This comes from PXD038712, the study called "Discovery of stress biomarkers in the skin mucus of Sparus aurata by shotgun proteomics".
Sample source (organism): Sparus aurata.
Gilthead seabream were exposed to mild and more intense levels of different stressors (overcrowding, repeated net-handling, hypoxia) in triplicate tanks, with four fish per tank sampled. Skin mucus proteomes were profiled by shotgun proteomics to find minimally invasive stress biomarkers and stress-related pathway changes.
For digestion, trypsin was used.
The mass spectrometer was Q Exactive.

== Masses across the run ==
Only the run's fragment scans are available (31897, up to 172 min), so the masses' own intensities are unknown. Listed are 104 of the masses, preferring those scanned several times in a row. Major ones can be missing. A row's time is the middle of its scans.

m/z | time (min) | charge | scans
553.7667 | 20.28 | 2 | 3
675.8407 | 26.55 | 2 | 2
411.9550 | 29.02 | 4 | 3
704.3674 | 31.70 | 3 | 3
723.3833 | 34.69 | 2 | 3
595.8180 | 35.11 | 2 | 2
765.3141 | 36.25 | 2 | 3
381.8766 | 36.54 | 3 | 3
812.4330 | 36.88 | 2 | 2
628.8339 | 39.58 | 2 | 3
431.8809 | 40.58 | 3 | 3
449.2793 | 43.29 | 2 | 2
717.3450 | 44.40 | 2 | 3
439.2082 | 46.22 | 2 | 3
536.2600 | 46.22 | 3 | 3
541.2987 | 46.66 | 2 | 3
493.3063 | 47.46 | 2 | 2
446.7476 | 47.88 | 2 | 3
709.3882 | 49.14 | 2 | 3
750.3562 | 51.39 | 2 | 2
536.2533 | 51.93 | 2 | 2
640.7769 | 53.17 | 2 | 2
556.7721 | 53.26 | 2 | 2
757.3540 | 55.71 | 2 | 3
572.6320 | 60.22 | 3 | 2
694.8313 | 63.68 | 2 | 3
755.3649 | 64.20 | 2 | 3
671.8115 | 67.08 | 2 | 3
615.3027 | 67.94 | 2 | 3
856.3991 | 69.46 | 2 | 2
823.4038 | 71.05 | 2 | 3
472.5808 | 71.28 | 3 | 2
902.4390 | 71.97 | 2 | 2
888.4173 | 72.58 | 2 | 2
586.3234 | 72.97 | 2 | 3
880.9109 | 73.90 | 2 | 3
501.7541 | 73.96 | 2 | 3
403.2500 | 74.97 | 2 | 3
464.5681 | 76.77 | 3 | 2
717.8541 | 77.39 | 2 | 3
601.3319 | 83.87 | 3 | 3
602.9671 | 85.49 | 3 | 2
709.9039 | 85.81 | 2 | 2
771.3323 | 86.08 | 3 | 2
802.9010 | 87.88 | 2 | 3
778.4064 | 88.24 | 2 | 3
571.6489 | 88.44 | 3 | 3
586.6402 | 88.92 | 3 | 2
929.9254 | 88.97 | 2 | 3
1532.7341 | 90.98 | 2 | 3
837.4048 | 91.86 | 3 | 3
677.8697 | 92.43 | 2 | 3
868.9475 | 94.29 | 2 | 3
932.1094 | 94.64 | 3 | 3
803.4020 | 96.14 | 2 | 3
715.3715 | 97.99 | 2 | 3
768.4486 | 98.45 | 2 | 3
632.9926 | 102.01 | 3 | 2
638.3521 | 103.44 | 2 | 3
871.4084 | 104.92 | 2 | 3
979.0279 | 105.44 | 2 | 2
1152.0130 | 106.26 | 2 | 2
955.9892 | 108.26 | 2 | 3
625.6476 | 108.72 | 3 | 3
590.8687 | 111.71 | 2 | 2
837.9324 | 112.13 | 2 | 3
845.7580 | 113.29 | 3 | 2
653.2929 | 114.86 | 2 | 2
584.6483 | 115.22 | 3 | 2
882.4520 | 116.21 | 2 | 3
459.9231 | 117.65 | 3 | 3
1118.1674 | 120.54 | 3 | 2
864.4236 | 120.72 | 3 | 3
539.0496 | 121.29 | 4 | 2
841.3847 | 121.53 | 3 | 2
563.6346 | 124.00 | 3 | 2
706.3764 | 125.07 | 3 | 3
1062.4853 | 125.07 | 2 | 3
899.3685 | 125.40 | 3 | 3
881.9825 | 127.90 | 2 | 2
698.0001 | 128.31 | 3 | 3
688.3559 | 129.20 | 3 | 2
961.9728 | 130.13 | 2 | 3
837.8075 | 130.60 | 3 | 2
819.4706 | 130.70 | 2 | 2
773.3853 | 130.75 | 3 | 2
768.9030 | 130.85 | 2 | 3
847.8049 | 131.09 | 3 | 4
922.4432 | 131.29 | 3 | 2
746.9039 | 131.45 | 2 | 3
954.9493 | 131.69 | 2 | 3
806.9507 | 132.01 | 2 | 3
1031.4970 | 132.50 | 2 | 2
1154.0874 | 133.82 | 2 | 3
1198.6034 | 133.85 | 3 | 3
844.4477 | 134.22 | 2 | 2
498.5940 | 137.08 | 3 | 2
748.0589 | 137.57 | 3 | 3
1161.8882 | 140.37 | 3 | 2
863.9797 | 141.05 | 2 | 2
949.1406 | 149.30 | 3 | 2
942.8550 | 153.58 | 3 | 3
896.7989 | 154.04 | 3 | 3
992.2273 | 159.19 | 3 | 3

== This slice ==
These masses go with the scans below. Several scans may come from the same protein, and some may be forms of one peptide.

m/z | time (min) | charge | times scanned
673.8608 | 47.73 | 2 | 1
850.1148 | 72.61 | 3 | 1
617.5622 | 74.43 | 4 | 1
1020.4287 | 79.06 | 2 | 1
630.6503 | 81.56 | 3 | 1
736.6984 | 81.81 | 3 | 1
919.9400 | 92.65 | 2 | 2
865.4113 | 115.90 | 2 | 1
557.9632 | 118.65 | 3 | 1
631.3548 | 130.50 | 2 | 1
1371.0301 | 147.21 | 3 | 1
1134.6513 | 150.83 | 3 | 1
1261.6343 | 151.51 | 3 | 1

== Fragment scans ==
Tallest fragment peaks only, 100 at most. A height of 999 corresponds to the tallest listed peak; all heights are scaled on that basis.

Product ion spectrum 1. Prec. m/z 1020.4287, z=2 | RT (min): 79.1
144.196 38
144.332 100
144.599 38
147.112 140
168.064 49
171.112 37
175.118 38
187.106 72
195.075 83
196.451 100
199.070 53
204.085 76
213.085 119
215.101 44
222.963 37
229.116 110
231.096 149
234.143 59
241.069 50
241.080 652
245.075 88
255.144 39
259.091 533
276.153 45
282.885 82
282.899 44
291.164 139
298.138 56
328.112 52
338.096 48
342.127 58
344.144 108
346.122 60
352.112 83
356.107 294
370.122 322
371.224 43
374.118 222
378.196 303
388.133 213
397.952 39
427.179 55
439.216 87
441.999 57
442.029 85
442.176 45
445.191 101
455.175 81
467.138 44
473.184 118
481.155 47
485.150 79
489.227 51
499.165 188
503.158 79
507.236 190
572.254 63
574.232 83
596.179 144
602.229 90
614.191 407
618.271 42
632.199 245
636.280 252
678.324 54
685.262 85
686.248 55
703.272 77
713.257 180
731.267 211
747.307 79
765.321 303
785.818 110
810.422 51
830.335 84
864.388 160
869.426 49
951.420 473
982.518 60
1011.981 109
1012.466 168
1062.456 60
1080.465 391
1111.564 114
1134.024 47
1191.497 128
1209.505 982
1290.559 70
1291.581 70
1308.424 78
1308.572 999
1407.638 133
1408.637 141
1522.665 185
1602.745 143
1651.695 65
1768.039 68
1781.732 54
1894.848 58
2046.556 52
Fragment ions: none
ID: not identified

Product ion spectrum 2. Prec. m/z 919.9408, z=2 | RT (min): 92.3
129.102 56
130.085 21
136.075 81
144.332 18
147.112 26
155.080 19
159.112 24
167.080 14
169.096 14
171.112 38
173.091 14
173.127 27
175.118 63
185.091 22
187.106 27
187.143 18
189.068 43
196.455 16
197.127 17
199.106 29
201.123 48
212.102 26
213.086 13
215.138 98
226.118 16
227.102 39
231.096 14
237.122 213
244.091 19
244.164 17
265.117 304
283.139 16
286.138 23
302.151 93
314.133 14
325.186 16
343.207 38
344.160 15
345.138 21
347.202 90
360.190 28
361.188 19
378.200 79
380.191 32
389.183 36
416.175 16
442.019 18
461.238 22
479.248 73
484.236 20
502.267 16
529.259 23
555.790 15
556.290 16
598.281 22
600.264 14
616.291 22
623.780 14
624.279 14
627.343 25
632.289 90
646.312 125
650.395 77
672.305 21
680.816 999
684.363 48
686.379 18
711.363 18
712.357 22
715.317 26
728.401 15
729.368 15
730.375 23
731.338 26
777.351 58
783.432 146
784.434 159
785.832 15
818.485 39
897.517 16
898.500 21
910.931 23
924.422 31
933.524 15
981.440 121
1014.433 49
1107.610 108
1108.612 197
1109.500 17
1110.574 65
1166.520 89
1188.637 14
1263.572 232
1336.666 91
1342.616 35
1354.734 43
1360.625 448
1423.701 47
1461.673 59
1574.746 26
Fragment ions:
- 175.12: y1
- 347.20: y3
- 646.31: y6
- 777.35: y7
- 924.42: y8
- 981.44: y9
- 1109.50: y10
- 1166.52: y11
- 1263.57: y12
- 632.29: y12^2
- 1360.63: y13
- 680.82: y13^2
- 1461.67: y14
- 731.34: y14^2
- 1574.75: y15
- 265.12: b2
- 378.20: b3
- 479.25: b4
- 730.38: b7
- 623.78: y12-NH3^2
- 1342.62: y13-H2O
- 672.31: y13-NH3^2
- 360.19: b3-H2O
- 461.24: b4-H2O
- 712.36: b7-H2O
- 237.12: a2
- 910.93: p-H2O^2
- 155.08: PG internal
- 167.08: PS-H2O internal
- 171.11: TP-CO internal
- 173.09: TA internal
- 185.09: PS internal
- 187.14: IT-CO internal
- 197.13: IT-H2O internal
- 199.11: TP internal
- 215.14: IT internal
- 283.14: PGQ internal
- 380.19: PPGQ internal
- 136.08: imm(Y)
- 624.28: y12-NH3^2 isotope
ID: TYITPPGQGFMPSDTAR (firm)
Protein: N(6)-L-threonylcarbamoyladenine synthase (OSGEP, A0A671VPK1)

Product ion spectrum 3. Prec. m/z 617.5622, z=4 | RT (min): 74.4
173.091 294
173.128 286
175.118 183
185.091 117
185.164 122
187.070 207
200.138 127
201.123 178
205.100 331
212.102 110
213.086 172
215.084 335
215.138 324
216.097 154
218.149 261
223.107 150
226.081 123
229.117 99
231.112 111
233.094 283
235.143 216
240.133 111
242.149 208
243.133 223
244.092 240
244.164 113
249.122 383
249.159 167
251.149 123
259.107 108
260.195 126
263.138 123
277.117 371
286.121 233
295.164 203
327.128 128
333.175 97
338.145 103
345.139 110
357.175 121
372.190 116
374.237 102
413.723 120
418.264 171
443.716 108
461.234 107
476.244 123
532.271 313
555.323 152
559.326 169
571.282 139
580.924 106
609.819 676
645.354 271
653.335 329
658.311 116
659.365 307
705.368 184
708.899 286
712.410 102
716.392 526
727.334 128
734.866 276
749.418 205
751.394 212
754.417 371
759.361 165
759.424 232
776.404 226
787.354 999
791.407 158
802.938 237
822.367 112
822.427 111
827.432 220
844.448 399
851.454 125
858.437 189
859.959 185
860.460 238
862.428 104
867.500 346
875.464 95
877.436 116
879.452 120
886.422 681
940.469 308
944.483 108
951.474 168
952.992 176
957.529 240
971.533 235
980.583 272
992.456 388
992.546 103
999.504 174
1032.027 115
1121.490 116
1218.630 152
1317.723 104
Fragment ions:
- 260.20: y2
- 418.26: y4
- 555.32: y5
- 754.42: y7
- 867.50: y8
- 980.58: y9
- 559.33: y10^2
- 1317.72: y12
- 659.37: y12^2
- 708.90: y13^2
- 759.42: y14^2
- 802.94: y15^2
- 859.96: y16^2
- 952.99: y18^2
- 1032.03: y20^2
- 233.09: b2
- 201.12: y4-NH3^2
- 851.45: y16-NH3^2
- 944.48: y18-NH3^2
- 215.08: b2-H2O
- 286.12: b3-H2O
- 205.10: a2
- 216.10: GTG internal
- 338.15: AEH internal
- 345.14: GTGE internal
- 860.46: y16^2 isotope
ID: MTATGTGENSTVAEHLIAQHSAIK (firm)
Protein: COP9 signalosome complex subunit 6 (COPS6, A0A671Y379)

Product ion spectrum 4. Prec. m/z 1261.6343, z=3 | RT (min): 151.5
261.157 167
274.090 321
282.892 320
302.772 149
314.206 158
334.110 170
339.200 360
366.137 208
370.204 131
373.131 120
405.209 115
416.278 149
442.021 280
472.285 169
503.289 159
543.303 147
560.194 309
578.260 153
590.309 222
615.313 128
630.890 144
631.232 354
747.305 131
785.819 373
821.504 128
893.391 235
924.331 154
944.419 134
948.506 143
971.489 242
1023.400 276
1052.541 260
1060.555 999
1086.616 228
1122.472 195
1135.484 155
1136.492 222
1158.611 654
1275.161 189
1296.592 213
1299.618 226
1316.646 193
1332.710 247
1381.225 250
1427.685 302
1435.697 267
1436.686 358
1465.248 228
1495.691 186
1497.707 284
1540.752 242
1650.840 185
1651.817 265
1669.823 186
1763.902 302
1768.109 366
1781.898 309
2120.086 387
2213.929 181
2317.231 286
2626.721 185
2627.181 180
Fragment ions:
- 590.31: y5
- 971.49: y8
- 1299.62: y12
- 1427.69: y13
- 1540.75: y14
- 1781.90: y16
- 2120.09: y19
- 1060.56: y19^2
- 1158.61: y21^2
- 924.33: b9
- 1023.40: b10
- 1122.47: b11
- 1651.82: y15-NH3
- 1763.90: y16-H2O
- 314.21: VLT internal
- 339.20: PQI internal
- 370.20: QLQ internal
ID: AGDSEMFDAVVLTMPVPQILQLQGDVGHMLSVEQK (good)
Protein: Renalase, FAD-dependent amine oxidase (RNLS, A0A671XG29)

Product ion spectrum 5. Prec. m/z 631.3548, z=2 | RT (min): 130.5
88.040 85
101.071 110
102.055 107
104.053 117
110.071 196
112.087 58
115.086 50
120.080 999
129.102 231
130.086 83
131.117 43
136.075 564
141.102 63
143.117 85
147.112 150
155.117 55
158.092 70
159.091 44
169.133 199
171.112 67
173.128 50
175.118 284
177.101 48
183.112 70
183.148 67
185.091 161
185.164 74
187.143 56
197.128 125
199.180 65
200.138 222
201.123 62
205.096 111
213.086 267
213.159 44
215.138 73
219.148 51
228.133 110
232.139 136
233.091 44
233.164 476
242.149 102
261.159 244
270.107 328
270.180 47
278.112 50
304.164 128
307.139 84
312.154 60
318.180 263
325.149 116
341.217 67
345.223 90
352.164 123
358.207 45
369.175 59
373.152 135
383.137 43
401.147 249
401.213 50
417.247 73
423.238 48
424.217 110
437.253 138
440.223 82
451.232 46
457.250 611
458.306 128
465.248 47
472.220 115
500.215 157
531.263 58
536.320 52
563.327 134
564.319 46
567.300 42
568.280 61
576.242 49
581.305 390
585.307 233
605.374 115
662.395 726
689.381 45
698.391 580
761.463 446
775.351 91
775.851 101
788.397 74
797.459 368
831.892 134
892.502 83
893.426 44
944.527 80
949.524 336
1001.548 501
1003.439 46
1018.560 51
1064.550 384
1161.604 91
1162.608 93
Fragment ions:
- 175.12: y1
- 232.14: y2
- 457.25: y5
- 585.31: y6
- 698.39: y7
- 797.46: y8
- 944.53: y9
- 1001.55: y10
- 261.16: b2
- 318.18: b3
- 465.25: b4
- 564.32: b5
- 158.09: y1-NH3
- 440.22: y5-NH3
- 568.28: y6-NH3
- 233.16: a2
- 437.25: a4
- 536.32: a5
- 304.16: GFV internal
- 341.22: VLQ internal
- 352.16: FGF internal
- 417.25: GFVL internal
- 451.23: FGFV internal
- 101.07: imm(Q)
- 112.09: imm(R-NH3)
- 120.08: imm(F)
ID: LFGFVLQPAGGR (firm)
Protein: DCC-interacting protein 13-alpha (APPL1, A0A671X9V0)
Another precursor seems to contribute: VPDGMVGFIIGR (2+), giving b2 197.13, b3 312.15, y3 345.22, b4 369.18, y4 458.31, b5 500.22, y5 605.37, y6 662.40, y7 761.46, y8 892.50, y9 949.52, y10 1064.55, y11 1161.60

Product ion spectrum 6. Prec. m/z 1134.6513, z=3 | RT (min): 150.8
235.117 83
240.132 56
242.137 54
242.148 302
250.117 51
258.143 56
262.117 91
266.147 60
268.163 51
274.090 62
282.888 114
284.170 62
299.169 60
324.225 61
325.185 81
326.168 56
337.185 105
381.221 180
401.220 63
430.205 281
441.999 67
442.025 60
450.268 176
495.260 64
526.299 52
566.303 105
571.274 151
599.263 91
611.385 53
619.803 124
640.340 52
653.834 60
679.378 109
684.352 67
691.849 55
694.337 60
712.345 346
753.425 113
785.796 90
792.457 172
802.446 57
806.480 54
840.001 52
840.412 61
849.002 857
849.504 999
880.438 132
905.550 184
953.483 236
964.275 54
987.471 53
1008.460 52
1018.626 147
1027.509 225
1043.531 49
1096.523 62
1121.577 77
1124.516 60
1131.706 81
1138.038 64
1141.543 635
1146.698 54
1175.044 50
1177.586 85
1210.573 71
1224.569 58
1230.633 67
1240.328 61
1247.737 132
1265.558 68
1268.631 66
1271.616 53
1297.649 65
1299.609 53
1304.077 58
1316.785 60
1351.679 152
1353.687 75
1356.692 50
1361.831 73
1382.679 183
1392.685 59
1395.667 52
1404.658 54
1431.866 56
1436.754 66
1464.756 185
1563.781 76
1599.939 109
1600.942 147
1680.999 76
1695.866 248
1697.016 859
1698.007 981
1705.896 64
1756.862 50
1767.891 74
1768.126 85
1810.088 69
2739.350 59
Fragment ions:
- 284.17: y2
- 381.22: y3
- 495.26: y4
- 566.30: y5
- 679.38: y6
- 792.46: y7
- 905.55: y8
- 1018.63: y9
- 1146.70: y10
- 1247.74: y11
- 1431.87: y13
- 1599.94: y15
- 1697.02: y16
- 849.00: y16^2
- 1810.09: y17
- 242.15: b2
- 840.41: b8
- 953.48: b9
- 1121.58: b11
- 1268.63: b12
- 1382.68: b13
- 1705.90: b16
- 840.00: y16-H2O^2
- 694.34: b7-NH3
- 240.13: PAA internal
- 266.15: PPA internal
- 299.17: LAN internal
- 324.23: PIL internal
- 325.19: NPI internal
- 337.19: PPAA internal
- 430.21: PAFN internal
- 450.27: PPAAI internal
- 599.26: PPSSTE internal
- 640.34: PAFNPI internal
- 849.50: y16^2 isotope
- 1600.94: y15 isotope
- 1698.01: y16 isotope
ID: LQPPSSTELPAFNPILPPAAITQILLLANPHK (good)
Protein: Golgi-associated, gamma adaptin ear containing, ARF binding protein 1 (GGA1, A0A671XJN3)

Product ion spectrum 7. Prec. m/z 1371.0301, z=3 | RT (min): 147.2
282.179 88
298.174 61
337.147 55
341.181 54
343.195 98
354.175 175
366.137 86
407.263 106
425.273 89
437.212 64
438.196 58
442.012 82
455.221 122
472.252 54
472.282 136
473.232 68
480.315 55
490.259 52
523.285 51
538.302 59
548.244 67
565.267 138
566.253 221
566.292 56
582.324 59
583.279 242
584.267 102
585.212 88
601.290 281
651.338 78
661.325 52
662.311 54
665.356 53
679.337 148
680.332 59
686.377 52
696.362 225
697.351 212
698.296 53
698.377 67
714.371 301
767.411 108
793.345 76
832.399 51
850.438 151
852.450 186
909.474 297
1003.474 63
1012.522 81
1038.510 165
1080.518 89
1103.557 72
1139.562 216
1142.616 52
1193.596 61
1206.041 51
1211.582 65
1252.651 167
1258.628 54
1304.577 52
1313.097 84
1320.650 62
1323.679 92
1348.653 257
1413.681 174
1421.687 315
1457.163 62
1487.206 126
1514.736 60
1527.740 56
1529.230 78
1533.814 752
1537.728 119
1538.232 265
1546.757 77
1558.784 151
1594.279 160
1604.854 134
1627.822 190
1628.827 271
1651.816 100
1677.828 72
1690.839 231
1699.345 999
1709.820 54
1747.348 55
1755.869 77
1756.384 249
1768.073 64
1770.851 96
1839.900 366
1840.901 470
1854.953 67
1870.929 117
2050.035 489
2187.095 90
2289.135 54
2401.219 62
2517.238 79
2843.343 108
Fragment ions:
- 566.29: y4
- 665.36: y5
- 850.44: y7
- 1080.52: y9
- 1193.60: y10
- 1413.68: y12
- 1514.74: y13
- 1627.82: y14
- 1839.90: y16
- 2050.04: y18
- 2187.10: y19
- 2401.22: y21
- 1258.63: y22^2
- 1421.69: y25^2
- 1487.21: y26^2
- 1537.73: y27^2
- 1594.28: y28^2
- 1699.35: y30^2
- 1755.87: y31^2
- 473.23: b5
- 601.29: b6
- 714.37: b7
- 1529.23: y27-NH3^2
- 1690.84: y30-NH3^2
- 354.18: b4-H2O
- 455.22: b5-H2O
- 583.28: b6-H2O
- 584.27: b6-NH3
- 696.36: b7-H2O
- 697.35: b7-NH3
- 1252.65: b12-NH3
- 686.38: a7
- 343.20: ITQ internal
- 425.27: PILT internal
- 1538.23: y27^2 isotope
- 1628.83: y14 isotope
- 1756.38: y31^2 isotope
- 1840.90: y16 isotope
ID: NGSITQIPILTMPNDDITHPIPDLTGYITEGQVYIDR (good)
Protein: Vacuolar proton pump subunit B (atp6v1ba, A0A671UXZ1)

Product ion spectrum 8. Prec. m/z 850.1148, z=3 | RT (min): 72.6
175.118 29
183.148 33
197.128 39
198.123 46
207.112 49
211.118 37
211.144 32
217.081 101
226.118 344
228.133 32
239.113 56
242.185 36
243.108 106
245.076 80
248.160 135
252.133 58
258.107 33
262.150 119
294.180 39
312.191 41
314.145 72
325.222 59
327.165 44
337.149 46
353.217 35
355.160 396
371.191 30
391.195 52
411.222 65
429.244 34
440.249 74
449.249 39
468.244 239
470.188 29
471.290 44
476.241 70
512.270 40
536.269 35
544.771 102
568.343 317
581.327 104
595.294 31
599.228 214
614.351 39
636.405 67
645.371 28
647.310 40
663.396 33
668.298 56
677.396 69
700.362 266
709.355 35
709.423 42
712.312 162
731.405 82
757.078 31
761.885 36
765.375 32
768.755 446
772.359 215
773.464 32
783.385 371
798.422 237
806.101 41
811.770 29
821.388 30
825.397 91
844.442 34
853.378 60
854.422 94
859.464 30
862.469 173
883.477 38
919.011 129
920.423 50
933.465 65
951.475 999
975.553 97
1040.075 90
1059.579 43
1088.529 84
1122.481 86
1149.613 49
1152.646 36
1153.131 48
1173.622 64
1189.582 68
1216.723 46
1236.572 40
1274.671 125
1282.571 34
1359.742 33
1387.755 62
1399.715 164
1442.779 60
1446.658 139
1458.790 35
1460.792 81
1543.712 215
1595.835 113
Fragment ions: none
ID: no peptide assigned
Seems to contain ions of: NGAALTNSIQYPPVQK (2+), giving b3 243.11, b4 314.15, y4 471.29, y5 568.34, y6 731.41, y7 859.46, y9 1059.58, y10 1173.62, y11 1274.67, y12 1387.76, y13 1458.79

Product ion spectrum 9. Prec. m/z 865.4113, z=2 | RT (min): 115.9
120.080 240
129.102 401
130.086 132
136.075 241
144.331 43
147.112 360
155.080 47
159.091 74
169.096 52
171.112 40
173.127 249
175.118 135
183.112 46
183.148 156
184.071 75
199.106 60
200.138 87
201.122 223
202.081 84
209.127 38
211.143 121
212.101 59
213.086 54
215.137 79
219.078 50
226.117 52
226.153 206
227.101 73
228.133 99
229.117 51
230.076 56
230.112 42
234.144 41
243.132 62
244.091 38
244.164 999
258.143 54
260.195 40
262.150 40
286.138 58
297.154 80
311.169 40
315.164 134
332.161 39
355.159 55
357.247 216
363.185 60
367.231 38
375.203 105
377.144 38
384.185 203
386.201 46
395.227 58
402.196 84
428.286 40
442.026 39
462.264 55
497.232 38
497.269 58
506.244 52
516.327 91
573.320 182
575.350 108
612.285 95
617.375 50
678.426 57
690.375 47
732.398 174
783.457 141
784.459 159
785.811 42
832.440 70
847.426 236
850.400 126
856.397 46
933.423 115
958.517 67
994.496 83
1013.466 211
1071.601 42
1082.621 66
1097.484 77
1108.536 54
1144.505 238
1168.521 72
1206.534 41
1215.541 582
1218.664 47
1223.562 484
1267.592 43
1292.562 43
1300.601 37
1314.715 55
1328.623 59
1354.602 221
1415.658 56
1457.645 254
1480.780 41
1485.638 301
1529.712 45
Fragment ions:
- 175.12: y1
- 262.15: y2
- 462.26: y4
- 575.35: y5
- 690.38: y6
- 850.40: y7
- 1013.47: y8
- 1144.51: y9
- 1215.54: y10
- 1328.62: y11
- 1415.66: y12
- 1529.71: y13
- 201.12: b2
- 315.16: b3
- 402.20: b4
- 183.11: b2-H2O
- 297.15: b3-H2O
- 384.19: b4-H2O
- 497.27: b5-H2O
- 173.13: a2
- 386.20: NSIA internal
- 136.08: imm(Y)
ID: SINSIAMYC(+57.02)DLSLSR (good)
Protein: Galectin (LOC115597270, A0A671TPY3)

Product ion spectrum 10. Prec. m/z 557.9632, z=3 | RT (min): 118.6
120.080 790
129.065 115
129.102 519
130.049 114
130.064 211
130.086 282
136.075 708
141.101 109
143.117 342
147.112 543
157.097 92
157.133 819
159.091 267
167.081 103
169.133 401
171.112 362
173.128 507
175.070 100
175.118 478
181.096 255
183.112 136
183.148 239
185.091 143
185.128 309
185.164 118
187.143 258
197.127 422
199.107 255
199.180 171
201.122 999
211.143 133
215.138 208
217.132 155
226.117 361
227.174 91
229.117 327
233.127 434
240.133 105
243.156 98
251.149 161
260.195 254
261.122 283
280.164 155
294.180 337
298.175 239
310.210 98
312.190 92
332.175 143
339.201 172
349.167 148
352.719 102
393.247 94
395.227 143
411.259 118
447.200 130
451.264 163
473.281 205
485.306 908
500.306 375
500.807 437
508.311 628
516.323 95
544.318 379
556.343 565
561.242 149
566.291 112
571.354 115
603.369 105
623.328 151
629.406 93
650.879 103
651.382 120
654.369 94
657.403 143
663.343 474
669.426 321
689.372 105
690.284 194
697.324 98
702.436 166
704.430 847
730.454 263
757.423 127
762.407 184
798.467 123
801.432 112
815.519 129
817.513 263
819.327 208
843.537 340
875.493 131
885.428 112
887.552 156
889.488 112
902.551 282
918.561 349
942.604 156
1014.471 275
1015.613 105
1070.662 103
Fragment ions:
- 147.11: y1
- 260.20: y2
- 485.31: y4
- 243.16: y4^2
- 556.34: y5
- 669.43: y6
- 798.47: y7
- 185.13: b2
- 129.10: y1-H2O
- 130.09: y1-NH3
- 157.13: a2
- 339.20: PQI internal
- 447.20: PYW internal
- 561.24: PYWN internal
- 690.28: PYWNE internal
- 819.33: PYWNEE internal
- 136.08: imm(Y)
- 159.09: imm(W)
ID: ALPYWNEEIAPQIK (firm)
Protein: Phosphoglycerate mutase (LOC115596456, A0A671YQM0)
Another precursor seems to contribute: VPTLPVITFK (2+), giving b2 197.13, y2 294.18, b3 298.18, y3 395.23, b4 411.26, b5 508.31, y6 704.43, y7 817.51, y8 918.56, y9 1015.61

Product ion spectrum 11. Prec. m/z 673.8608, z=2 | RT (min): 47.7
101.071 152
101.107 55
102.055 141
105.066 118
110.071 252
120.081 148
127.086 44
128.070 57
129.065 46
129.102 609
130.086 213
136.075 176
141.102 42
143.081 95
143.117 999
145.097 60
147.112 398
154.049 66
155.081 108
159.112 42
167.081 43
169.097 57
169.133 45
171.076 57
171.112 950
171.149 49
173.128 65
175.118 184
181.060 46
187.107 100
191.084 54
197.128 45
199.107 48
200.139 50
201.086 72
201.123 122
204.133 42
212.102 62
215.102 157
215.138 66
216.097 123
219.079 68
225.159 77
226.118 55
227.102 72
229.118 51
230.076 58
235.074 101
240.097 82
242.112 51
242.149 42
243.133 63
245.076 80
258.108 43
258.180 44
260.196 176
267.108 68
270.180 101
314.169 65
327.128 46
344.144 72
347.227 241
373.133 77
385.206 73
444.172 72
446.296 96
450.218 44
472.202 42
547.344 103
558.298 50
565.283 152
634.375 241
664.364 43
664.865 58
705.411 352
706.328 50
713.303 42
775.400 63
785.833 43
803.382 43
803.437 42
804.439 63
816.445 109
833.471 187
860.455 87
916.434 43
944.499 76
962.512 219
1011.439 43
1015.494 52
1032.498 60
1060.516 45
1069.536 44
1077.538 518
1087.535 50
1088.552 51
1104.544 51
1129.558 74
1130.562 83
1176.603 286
Fragment ions:
- 147.11: y1
- 260.20: y2
- 347.23: y3
- 446.30: y4
- 547.34: y5
- 634.38: y6
- 705.41: y7
- 833.47: y8
- 962.51: y9
- 1077.54: y10
- 1176.60: y11
- 171.11: b2
- 270.18: b3
- 385.21: b4
- 129.10: y1-H2O
- 130.09: y1-NH3
- 816.45: y8-NH3
- 944.50: y9-H2O
- 1060.52: y10-NH3
- 143.12: a2
- 159.11: VS-CO internal
- 169.10: VS-H2O internal
- 173.13: TV-CO internal
- 187.11: VS internal
- 201.12: TV internal
- 215.10: VD internal
- 240.10: EQ-H2O internal
- 245.08: DE internal
- 258.11: EQ internal
- 314.17: VVD internal
- 344.14: VDE internal
- 373.13: DEQ internal
- 444.17: DEQA internal
- 472.20: VDEQ internal
- 101.07: imm(Q)
- 101.11: imm(K)
- 102.06: imm(E)
ID: AVVDEQASTVSLK (firm)
Protein: Protein phosphatase 1 regulatory subunit 21 (PPP1R21, A0A671YQL8)

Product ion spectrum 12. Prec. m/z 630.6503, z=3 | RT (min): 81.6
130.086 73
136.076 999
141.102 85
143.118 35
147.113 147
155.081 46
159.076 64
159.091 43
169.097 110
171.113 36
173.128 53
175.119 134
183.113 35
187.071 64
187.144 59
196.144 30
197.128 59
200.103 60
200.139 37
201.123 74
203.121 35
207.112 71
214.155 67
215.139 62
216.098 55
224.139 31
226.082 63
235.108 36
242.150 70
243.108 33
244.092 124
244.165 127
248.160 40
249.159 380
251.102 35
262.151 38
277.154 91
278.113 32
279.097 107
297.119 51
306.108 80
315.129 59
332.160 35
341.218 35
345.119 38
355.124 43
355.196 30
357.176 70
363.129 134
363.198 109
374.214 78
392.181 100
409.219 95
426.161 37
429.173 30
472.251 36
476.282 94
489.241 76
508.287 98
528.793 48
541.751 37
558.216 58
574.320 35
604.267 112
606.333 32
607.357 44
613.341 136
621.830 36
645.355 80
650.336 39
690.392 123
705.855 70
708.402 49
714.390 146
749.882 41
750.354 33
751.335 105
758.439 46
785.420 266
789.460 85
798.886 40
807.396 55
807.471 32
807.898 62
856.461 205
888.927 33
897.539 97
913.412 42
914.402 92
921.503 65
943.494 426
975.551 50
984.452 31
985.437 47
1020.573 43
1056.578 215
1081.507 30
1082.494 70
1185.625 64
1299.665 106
Fragment ions:
- 175.12: y1
- 262.15: y2
- 363.20: y3
- 476.28: y4
- 613.34: y5
- 714.39: y6
- 785.42: y7
- 856.46: y8
- 943.49: y9
- 472.25: y9^2
- 1056.58: y10
- 528.79: y10^2
- 1185.63: y11
- 1299.67: y12
- 650.34: y12^2
- 749.88: y14^2
- 807.40: y15^2
- 888.93: y16^2
- 277.15: b2
- 392.18: b3
- 705.86: y13-NH3^2
- 798.89: y15-NH3^2
- 249.16: a2
- 159.08: SA internal
- 173.13: LS-CO internal
- 183.11: LS-H2O internal
- 187.07: DA internal
- 187.14: LT-CO internal
- 197.13: LT-H2O internal
- 200.10: AQ internal
- 201.12: LS internal
- 215.14: LT internal
- 216.10: NE-CO internal
- 226.08: NE-H2O internal
- 243.11: QN internal
- 244.09: NE internal
- 251.10: YD-CO internal
- 279.10: YD internal
- 315.13: DAQ internal
- 357.18: NEL internal
- 429.17: DAQN internal
- 136.08: imm(Y)
- 807.90: y15^2 isotope
ID: IYDAQNELSAATHLTSR (firm)
Protein: DCC-interacting protein 13-alpha (APPL1, A0A671X9V0)

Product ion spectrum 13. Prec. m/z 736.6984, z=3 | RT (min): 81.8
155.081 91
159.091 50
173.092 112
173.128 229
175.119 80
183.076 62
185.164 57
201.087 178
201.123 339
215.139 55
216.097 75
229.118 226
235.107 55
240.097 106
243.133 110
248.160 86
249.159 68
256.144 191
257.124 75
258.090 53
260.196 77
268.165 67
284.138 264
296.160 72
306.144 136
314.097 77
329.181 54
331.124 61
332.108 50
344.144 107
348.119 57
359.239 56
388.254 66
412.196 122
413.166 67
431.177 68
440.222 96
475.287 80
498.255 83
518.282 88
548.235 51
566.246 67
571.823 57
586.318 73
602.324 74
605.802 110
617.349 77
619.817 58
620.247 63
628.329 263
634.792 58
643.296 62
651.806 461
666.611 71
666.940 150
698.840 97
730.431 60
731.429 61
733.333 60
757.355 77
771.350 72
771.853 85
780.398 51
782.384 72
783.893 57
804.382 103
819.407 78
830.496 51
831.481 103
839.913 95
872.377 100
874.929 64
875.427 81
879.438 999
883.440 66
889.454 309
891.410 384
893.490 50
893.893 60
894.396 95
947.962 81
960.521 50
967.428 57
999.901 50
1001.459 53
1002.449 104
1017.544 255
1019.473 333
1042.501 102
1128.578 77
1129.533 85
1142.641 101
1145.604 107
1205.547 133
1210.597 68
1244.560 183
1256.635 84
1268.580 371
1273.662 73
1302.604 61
Fragment ions:
- 248.16: y2
- 498.26: y4
- 757.36: y6
- 872.38: y7
- 1268.58: y11
- 634.79: y11^2
- 698.84: y12^2
- 783.89: y14^2
- 819.41: y15^2
- 883.44: y16^2
- 947.96: y17^2
- 201.09: b2
- 874.93: y16-NH3^2
- 183.08: b2-H2O
- 296.16: b3-H2O
- 173.09: a2
- 875.43: y16-NH3^2 isotope
ID: EALEQAGLKPADIDC(+57.02)VSYTK (good)
Protein: N(6)-L-threonylcarbamoyladenine synthase (OSGEP, A0A671VPK1)
Another precursor seems to contribute: GLPWQSSDQDIAR (2+), giving y1 175.12, b3 268.17, y3 359.24, y5 602.32, y7 804.38, y8 891.41, y9 1019.47, y10 1205.55, y11 1302.60

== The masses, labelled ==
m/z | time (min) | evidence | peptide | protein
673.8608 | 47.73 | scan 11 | AVVDEQASTVSLK | PPP1R21
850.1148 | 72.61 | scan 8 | unknown | -
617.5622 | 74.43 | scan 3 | MTATGTGENSTVAEHLIAQHSAIK | COPS6
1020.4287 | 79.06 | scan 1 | unknown | -
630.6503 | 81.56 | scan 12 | IYDAQNELSAATHLTSR | APPL1
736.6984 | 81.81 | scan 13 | EALEQAGLKPADIDC(+57.02)VSYTK | OSGEP
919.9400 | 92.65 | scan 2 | TYITPPGQGFMPSDTAR | OSGEP
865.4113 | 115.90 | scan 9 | SINSIAMYC(+57.02)DLSLSR | Galectin (A0A671TPY3)
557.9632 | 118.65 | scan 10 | ALPYWNEEIAPQIK | Phosphoglycerate mutase (A0A671YQM0)
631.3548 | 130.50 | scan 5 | LFGFVLQPAGGR | APPL1
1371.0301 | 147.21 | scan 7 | NGSITQIPILTMPNDDITHPIPDLTGYITEGQVYIDR | atp6v1ba
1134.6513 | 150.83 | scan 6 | LQPPSSTELPAFNPILPPAAITQILLLANPHK | GGA1
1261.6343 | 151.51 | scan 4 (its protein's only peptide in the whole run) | AGDSEMFDAVVLTMPVPQILQLQGDVGHMLSVEQK | RNLS (rests on one peptide)

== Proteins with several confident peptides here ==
- Scans 2 and 13: 2 peptides of N(6)-L-threonylcarbamoyladenine synthase (OSGEP, A0A671VPK1). These scans cover residues 54-70 and 82-101 of its 359 residues.
- Scans 5 and 12: 2 peptides of DCC-interacting protein 13-alpha (APPL1, A0A671X9V0). These scans cover residues 47-63 and 582-593 of its 708 residues.